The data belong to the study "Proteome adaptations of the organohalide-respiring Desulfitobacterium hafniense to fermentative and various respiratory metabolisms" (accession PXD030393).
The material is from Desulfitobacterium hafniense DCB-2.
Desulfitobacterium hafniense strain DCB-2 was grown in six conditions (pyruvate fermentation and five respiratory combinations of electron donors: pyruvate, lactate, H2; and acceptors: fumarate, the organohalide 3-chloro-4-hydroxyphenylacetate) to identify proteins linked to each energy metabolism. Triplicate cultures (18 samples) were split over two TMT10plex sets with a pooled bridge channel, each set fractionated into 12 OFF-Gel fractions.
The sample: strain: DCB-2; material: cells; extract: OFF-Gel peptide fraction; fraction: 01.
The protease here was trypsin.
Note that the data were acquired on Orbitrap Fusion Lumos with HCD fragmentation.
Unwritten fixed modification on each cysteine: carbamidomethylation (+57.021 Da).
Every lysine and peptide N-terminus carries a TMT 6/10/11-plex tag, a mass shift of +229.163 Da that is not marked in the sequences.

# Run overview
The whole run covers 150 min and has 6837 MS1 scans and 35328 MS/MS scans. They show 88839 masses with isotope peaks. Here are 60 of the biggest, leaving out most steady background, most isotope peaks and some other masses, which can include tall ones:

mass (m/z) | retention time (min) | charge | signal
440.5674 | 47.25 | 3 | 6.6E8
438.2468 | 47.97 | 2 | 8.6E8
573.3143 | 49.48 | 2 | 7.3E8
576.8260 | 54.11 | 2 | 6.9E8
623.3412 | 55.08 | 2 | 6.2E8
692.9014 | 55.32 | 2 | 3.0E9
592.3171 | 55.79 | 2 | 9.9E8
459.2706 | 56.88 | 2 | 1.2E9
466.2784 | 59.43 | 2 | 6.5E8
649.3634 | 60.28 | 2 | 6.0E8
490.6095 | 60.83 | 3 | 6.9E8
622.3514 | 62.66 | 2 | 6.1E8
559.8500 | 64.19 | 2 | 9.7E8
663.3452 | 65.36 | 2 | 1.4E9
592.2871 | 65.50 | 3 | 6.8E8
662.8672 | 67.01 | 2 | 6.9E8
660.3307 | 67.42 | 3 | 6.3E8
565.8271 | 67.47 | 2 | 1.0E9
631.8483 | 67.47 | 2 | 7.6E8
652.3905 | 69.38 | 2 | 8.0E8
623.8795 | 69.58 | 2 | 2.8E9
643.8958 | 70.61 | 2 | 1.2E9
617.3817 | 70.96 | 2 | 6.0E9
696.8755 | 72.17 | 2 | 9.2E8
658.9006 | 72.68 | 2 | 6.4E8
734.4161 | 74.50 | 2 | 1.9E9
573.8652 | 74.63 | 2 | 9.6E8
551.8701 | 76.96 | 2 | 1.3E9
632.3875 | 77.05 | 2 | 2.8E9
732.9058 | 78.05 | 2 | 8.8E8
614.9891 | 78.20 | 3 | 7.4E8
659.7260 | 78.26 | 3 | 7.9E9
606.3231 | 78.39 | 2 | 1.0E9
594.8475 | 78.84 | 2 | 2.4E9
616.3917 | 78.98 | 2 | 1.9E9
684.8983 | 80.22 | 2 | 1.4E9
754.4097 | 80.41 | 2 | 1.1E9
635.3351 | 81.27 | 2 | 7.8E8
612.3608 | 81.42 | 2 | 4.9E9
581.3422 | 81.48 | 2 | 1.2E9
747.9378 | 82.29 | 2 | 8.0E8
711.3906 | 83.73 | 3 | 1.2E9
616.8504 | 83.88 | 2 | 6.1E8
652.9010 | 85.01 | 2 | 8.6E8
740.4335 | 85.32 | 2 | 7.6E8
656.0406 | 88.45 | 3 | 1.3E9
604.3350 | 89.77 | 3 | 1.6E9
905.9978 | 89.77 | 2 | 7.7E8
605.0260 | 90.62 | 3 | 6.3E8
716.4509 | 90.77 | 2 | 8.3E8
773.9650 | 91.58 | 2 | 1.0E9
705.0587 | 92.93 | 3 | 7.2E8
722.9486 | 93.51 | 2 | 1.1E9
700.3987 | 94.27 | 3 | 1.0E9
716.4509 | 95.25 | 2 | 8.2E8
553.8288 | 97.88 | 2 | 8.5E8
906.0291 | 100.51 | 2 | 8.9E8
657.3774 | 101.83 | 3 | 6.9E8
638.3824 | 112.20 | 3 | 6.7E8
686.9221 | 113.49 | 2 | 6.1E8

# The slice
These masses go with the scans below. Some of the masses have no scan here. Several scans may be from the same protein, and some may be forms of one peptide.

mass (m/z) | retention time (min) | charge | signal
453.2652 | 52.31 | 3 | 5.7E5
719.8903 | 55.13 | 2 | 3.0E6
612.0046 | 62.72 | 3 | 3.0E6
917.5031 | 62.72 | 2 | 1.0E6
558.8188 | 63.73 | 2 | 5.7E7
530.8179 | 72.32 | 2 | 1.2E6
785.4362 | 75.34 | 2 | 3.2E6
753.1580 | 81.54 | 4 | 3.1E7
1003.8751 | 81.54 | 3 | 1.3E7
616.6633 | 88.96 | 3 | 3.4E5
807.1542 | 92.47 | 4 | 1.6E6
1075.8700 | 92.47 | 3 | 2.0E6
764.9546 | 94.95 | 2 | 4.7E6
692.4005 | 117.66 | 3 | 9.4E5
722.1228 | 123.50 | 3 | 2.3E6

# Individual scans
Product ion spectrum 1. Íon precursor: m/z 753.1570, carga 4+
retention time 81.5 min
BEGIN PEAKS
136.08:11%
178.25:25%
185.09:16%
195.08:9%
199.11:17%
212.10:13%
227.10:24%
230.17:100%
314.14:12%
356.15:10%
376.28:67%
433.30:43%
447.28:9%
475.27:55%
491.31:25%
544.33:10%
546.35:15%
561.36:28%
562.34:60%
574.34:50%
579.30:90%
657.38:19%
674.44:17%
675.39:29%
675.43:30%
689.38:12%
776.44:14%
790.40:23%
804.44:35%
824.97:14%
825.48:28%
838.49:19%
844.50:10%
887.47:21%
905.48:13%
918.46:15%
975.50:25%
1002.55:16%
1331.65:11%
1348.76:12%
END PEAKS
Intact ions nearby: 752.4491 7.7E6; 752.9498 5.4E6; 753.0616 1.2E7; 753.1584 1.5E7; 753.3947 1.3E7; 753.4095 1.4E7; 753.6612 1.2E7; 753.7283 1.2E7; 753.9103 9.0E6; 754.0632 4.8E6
Annotated peaks: 376.28 -> y1 | 433.30 -> y2 | 561.36 -> y3 | 674.44 -> y4 | 776.44 -> y9++ | 824.97 -> y10++ | 1002.55 -> y13++ | 475.27 -> b3 | 574.34 -> b4 | 675.39 -> b5 | 804.44 -> b6 | 905.48 -> b7 | 544.33 -> y3-NH3 | 657.38 -> b5-H2O | 887.47 -> b7-H2O | 447.28 -> a3 | 546.35 -> a4 | 199.11 -> int(TP) | 227.10 -> int(PE) | 356.15 -> int(PEE) | 975.50 -> int(PKEEFD) | 230.17 -> whole tag | 825.48 -> y10++ M+1
Proposed peptide: SGTVTETTPEEPKEEFDIQGK [near certain, 99%]

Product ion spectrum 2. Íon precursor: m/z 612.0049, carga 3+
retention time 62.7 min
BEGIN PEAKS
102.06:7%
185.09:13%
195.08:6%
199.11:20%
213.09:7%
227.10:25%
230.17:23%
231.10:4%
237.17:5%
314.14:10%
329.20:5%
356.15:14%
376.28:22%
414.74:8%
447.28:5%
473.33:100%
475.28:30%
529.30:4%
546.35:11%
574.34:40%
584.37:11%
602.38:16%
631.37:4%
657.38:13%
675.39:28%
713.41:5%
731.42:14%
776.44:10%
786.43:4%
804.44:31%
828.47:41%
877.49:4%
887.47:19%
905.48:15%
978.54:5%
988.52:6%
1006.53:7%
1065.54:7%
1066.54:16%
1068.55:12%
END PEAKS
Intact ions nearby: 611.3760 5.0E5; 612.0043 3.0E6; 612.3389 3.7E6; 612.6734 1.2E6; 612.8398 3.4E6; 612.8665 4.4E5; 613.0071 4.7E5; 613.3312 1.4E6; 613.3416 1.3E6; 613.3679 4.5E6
Relative to scan 1, this peptide measures about 1175.61 Da lighter. The peaks in common include that scan's b3, b4, b5, b6, b7 and y1. Moved by the same mass, divided by the ion's charge: scan 1's y10++ to 237.17 (y2++ here), y13++ to 414.74 (y5++ here).
Annotated peaks: 376.28 -> y1 | 473.33 -> y2 | 237.17 -> y2++ | 602.38 -> y3 | 731.42 -> y4 | 828.47 -> y5 | 414.74 -> y5++ | 475.28 -> b3 | 574.34 -> b4 | 675.39 -> b5 | 804.44 -> b6 | 905.48 -> b7 | 1006.53 -> b8 | 584.37 -> y3-H2O | 713.41 -> y4-H2O | 657.38 -> b5-H2O | 786.43 -> b6-H2O | 887.47 -> b7-H2O | 988.52 -> b8-H2O | 447.28 -> a3 | 546.35 -> a4 | 776.44 -> a6 | 877.49 -> a7 | 978.54 -> a8 | 199.11 -> int(TP) | 213.09 -> int(TE-H2O) | 227.10 -> int(PE) | 231.10 -> int(TE) | 356.15 -> int(PEE) | 102.06 -> imm(E) | 230.17 -> whole tag
Proposed peptide: SGTVTETTPEEPK [near certain, 99%]

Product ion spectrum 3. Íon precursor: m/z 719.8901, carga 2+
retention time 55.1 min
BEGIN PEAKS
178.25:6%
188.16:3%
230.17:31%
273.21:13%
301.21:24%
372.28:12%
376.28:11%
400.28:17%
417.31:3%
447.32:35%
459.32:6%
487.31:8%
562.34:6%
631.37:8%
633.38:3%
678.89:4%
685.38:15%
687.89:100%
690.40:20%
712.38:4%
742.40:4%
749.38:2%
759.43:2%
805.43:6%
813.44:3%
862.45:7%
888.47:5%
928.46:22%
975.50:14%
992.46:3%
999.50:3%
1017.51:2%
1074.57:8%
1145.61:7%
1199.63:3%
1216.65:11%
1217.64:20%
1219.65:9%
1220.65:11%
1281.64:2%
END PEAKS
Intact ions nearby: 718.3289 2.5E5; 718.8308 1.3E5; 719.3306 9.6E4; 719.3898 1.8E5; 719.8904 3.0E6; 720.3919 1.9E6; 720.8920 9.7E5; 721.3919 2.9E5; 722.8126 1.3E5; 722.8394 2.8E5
Annotated peaks: 376.28 -> y1 | 447.32 -> y2 | 562.34 -> y3 | 633.38 -> y4 | 690.40 -> y5 | 805.43 -> y6 | 301.21 -> b1 | 400.28 -> b2 | 487.31 -> b3 | 749.38 -> b5 | 992.46 -> b8 | 888.47 -> y7-CH4SO | 975.50 -> y8-CH4SO | 1074.57 -> y9-CH4SO | 685.38 -> b5-CH4SO | 742.40 -> b6-CH4SO | 813.44 -> b7-CH4SO | 928.46 -> b8-CH4SO | 999.50 -> b9-CH4SO | 273.21 -> a1 | 372.28 -> a2 | 459.32 -> a3 | 687.89 -> prec-CH4SO++ | 230.17 -> whole tag
Proposed peptide: AVSM[+15.9949]DGADAK [near certain, 99%]

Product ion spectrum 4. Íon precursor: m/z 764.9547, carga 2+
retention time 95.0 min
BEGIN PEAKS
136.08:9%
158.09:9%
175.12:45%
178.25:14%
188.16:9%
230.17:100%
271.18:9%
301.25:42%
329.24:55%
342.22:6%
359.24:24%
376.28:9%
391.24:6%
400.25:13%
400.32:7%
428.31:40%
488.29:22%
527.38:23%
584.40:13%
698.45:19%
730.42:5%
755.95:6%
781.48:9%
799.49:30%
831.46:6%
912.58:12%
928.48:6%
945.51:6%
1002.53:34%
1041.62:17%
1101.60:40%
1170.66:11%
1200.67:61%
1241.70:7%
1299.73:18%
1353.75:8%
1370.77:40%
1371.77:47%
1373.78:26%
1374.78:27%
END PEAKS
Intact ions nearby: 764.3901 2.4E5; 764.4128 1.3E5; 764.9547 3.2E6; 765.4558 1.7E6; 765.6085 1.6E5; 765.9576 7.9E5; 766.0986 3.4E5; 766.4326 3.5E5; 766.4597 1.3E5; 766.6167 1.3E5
Annotated peaks: 175.12 -> y1 | 359.24 -> y3 | 488.29 -> y4 | 730.42 -> y6 | 831.46 -> y7 | 945.51 -> y8 | 1002.53 -> y9 | 1101.60 -> y10 | 1200.67 -> y11 | 329.24 -> b1 | 428.31 -> b2 | 527.38 -> b3 | 584.40 -> b4 | 698.45 -> b5 | 799.49 -> b6 | 912.58 -> b7 | 1041.62 -> b8 | 1170.66 -> b9 | 1241.70 -> b10 | 158.09 -> y1-NH3 | 271.18 -> y2-NH3 | 342.22 -> y3-NH3 | 928.48 -> y8-NH3 | 781.48 -> b6-H2O | 301.25 -> a1 | 400.32 -> a2 | 755.95 -> prec-H2O++ | 230.17 -> whole tag
Proposed peptide: VVVGNTLEEALR [near certain, 99%]

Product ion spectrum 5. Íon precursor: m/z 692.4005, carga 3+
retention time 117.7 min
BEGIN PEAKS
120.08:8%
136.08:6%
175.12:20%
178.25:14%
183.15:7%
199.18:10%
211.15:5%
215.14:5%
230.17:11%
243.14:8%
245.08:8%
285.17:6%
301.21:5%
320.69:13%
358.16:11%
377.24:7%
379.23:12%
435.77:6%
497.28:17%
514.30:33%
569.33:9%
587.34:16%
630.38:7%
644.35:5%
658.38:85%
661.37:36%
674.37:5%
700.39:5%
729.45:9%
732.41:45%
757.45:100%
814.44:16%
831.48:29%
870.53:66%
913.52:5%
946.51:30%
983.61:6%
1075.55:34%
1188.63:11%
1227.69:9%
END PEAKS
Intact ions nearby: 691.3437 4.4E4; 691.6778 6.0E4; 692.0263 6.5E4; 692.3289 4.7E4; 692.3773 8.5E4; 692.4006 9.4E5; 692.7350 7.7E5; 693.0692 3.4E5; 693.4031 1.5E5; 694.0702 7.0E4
Annotated peaks: -
Proposed peptide: unidentified

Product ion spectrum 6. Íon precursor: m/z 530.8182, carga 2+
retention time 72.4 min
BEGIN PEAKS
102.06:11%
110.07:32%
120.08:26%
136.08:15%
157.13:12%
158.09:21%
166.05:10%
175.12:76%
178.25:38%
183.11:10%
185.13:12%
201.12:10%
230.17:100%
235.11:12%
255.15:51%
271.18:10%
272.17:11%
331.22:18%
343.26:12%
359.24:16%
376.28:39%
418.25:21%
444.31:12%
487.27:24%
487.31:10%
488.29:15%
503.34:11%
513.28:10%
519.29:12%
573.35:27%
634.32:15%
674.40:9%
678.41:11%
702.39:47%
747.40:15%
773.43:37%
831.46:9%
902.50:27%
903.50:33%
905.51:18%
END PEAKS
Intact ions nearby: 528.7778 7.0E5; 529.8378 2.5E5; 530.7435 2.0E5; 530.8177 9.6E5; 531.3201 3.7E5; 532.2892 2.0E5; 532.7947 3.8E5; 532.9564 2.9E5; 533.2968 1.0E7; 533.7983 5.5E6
Against scan 4, the neutral mass is about 468.27 Da lighter. The peaks in common include scan 4's y1, y3 and y4. Shifted by that mass: scan 4's b6 to 331.22 (b1 here), b7 to 444.31 (b2 here), b8 to 573.35 (b3 here), b9 to 702.39 (b4 here), b10 to 773.43 (b5 here).
Annotated peaks: 175.12 -> y1 | 359.24 -> y3 | 488.29 -> y4 | 331.22 -> b1 | 444.31 -> b2 | 573.35 -> b3 | 702.39 -> b4 | 773.43 -> b5 | 158.09 -> y1-NH3 | 271.18 -> y2-NH3 | 674.40 -> a4 | 102.06 -> imm(E) | 230.17 -> whole tag
Proposed peptide: TLEEALR [near certain, 99%]

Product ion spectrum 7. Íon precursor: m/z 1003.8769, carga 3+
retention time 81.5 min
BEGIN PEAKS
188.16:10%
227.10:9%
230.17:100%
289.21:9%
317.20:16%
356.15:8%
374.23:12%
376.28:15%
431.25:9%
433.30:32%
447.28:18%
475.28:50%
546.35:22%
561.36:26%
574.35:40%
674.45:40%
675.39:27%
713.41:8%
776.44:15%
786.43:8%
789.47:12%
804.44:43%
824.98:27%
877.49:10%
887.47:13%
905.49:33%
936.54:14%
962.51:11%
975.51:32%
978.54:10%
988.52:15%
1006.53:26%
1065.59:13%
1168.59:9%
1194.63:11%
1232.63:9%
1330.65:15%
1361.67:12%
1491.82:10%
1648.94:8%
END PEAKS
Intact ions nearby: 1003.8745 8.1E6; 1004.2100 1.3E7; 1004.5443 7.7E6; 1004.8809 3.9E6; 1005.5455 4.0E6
The same neutral mass as scan 1, at another charge and at about the same time. Shared peaks include scan 1's b6, b7, y1, y2, y3, y4, y9++ and y10++.
Annotated peaks: 376.28 -> y1 | 433.30 -> y2 | 561.36 -> y3 | 674.45 -> y4 | 789.47 -> y5 | 936.54 -> y6 | 1065.59 -> y7 | 1194.63 -> y8 | 776.44 -> y9++ | 1648.94 -> y10 | 824.98 -> y10++ | 317.20 -> b1 | 374.23 -> b2 | 475.28 -> b3 | 574.35 -> b4 | 675.39 -> b5 | 804.44 -> b6 | 905.49 -> b7 | 1006.53 -> b8 | 1232.63 -> b10 | 1361.67 -> b11 | 1168.59 -> b17++ | 786.43 -> b6-H2O | 887.47 -> b7-H2O | 988.52 -> b8-H2O | 289.21 -> a1 | 447.28 -> a3 | 546.35 -> a4 | 877.49 -> a7 | 978.54 -> a8 | 227.10 -> int(PE) | 356.15 -> int(PEE) | 713.41 -> int(EEPK) | 975.51 -> int(PKEEFD) | 230.17 -> whole tag
Proposed peptide: SGTVTETTPEEPKEEFDIQGK [near certain, 99%]

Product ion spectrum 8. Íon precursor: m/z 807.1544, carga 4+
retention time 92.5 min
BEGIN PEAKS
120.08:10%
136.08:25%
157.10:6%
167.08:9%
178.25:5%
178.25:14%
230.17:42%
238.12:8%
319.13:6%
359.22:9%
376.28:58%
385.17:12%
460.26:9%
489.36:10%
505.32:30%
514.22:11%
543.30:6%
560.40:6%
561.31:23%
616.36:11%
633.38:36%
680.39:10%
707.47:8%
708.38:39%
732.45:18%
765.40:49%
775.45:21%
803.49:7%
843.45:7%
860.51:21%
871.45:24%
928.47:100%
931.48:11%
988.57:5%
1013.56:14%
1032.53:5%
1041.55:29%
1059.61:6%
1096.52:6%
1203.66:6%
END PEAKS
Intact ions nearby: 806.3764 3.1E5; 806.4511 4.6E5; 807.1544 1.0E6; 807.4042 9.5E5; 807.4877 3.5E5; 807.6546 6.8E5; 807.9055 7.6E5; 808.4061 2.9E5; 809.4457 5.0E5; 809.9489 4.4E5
Annotated peaks: 376.28 -> y1 | 505.32 -> y2 | 633.38 -> y3 | 732.45 -> y4 | 803.49 -> y5 | 860.51 -> y6 | 988.57 -> y7 | 1059.61 -> y8 | 1203.66 -> y10 | 359.22 -> b1 | 460.26 -> b2 | 561.31 -> b3 | 708.38 -> b4 | 871.45 -> b5 | 928.47 -> b6 | 1041.55 -> b7 | 616.36 -> y3-NH3 | 543.30 -> b3-H2O | 680.39 -> a4 | 843.45 -> a5 | 1013.56 -> a7 | 385.17 -> int(PSAE) | 514.22 -> int(PSAEE) | 120.08 -> imm(F) | 136.08 -> imm(Y) | 230.17 -> whole tag
Proposed peptide: ETTFYGIPSAEEYSAM[+15.9949]GSAQGAVQEK [near certain, 99%]

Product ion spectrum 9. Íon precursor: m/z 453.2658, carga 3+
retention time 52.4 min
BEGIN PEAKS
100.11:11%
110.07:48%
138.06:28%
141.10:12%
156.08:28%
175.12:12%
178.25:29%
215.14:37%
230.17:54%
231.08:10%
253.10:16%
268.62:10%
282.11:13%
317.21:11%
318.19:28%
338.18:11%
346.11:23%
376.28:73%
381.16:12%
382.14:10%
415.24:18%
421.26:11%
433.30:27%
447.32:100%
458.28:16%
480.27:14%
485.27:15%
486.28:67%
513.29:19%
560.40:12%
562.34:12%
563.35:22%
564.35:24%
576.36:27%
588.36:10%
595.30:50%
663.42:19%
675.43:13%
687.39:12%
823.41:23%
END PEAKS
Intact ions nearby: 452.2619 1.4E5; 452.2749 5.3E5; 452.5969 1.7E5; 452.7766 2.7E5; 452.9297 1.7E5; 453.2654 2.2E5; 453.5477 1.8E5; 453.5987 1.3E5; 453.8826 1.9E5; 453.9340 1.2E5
Annotated peaks: -
Proposed peptide: none found

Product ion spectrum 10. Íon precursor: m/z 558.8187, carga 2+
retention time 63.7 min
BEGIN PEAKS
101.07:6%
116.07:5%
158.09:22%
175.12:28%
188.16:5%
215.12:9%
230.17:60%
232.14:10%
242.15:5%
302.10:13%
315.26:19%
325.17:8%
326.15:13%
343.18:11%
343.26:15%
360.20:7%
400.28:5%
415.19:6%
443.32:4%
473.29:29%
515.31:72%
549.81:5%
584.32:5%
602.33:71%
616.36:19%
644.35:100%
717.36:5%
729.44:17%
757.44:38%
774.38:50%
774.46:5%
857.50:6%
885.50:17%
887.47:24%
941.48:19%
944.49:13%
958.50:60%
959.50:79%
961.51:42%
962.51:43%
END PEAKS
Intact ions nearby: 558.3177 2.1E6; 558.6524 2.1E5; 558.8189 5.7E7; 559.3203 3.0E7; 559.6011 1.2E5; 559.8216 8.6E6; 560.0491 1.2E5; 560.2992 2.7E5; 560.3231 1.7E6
Annotated peaks: 175.12 -> y1 | 232.14 -> y2 | 360.20 -> y3 | 473.29 -> y4 | 602.33 -> y5 | 717.36 -> y6 | 774.38 -> y7 | 343.26 -> b1 | 400.28 -> b2 | 515.31 -> b3 | 644.35 -> b4 | 757.44 -> b5 | 885.50 -> b6 | 158.09 -> y1-NH3 | 215.12 -> y2-NH3 | 343.18 -> y3-NH3 | 584.32 -> y5-H2O | 315.26 -> a1 | 616.36 -> a4 | 729.44 -> a5 | 857.50 -> a6 | 549.81 -> prec-H2O++ | 242.15 -> int(IQ) | 302.10 -> int(GDE) | 415.19 -> int(GDEI) | 101.07 -> imm(Q) | 230.17 -> whole tag
Proposed peptide: IGDEIQGR [near certain, 99%]

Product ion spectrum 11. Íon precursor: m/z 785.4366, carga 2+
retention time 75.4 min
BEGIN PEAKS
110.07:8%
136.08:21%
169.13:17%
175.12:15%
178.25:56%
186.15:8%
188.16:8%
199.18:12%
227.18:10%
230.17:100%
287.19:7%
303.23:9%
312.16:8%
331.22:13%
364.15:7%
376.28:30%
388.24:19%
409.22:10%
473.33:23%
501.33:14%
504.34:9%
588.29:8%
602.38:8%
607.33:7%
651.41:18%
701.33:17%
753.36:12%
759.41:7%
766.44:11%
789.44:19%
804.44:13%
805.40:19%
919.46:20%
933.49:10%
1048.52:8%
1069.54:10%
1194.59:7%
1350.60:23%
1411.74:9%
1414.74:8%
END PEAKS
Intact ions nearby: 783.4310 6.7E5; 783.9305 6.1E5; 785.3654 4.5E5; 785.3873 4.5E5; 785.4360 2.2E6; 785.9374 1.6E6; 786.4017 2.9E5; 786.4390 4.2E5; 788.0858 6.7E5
Annotated peaks: 376.28 -> y1 | 504.34 -> y2 | 651.41 -> y3 | 766.44 -> y4 | 1069.54 -> y7 | 331.22 -> b1 | 388.24 -> b2 | 501.33 -> b3 | 602.38 -> b4 | 804.44 -> b6 | 919.46 -> b7 | 1194.59 -> b9 | 1048.52 -> b8-H2O | 303.23 -> a1 | 473.33 -> a3 | 230.17 -> whole tag
Proposed peptide: TGITSDDFQK [near certain, 99%]

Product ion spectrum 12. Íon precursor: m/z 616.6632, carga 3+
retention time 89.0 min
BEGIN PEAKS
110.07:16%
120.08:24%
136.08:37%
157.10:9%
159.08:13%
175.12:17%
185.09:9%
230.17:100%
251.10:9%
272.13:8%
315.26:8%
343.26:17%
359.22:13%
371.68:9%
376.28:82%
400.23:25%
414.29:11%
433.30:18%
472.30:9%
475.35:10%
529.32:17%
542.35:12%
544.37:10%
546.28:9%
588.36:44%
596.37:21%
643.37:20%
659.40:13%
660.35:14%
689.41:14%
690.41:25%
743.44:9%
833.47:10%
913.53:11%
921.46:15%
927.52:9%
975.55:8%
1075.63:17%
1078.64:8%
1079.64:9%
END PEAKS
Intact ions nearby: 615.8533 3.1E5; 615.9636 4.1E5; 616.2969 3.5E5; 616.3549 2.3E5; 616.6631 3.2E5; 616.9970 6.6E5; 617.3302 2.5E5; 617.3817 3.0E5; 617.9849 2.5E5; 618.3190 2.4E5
Annotated peaks: 376.28 -> y1 | 596.37 -> y3 | 743.44 -> y4 | 927.52 -> y6 | 343.26 -> b1 | 414.29 -> b2 | 529.32 -> b3 | 643.37 -> b4 | 921.46 -> b6 | 315.26 -> a1 | 120.08 -> imm(F) | 136.08 -> imm(Y) | 230.17 -> whole tag
Proposed peptide: IADNYDPSFGYK [near certain, 99%]

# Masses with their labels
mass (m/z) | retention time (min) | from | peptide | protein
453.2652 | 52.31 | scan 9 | unassigned | -
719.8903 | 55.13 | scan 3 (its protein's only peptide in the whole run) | AVSM[+15.9949]DGADAK | Radical SAM domain protein (B8FTU8) (rests on one peptide)
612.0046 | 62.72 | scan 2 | SGTVTETTPEEPK | Uncharacterized protein (B8FYG5)
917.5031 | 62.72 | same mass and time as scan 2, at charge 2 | SGTVTETTPEEPK | Uncharacterized protein (B8FYG5)
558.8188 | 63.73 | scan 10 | IGDEIQGR | Uncharacterized protein (B8FYG5)
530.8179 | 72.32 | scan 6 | TLEEALR | Uncharacterized protein (B8FYG5)
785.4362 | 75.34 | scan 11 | TGITSDDFQK | Protein DltD (B8FZF3)
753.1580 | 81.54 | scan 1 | SGTVTETTPEEPKEEFDIQGK | Uncharacterized protein (B8FYG5)
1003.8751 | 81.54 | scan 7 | SGTVTETTPEEPKEEFDIQGK | Uncharacterized protein (B8FYG5)
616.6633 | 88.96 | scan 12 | IADNYDPSFGYK | Protein DltD (B8FZF3)
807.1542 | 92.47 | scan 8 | ETTFYGIPSAEEYSAM[+15.9949]GSAQGAVQEK | Uncharacterized protein (B8FYG5)
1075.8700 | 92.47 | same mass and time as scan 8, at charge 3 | ETTFYGIPSAEEYSAM[+15.9949]GSAQGAVQEK | Uncharacterized protein (B8FYG5)
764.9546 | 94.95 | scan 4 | VVVGNTLEEALR | Uncharacterized protein (B8FYG5)
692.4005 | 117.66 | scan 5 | unassigned | -
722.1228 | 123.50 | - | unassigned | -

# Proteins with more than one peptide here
- Scans 1, 2, 4, 6, 7, 8 and 10: 6 peptides of Uncharacterized protein (Dhaf_0992, B8FYG5). These scans cover residues 365-390, 433-444, 450-470 and 511-518 of its 533 residues.
- Scans 11 and 12: 2 peptides of Protein DltD (Dhaf_0168, B8FZF3). These scans cover residues 29-40 and 133-142 of its 399 residues.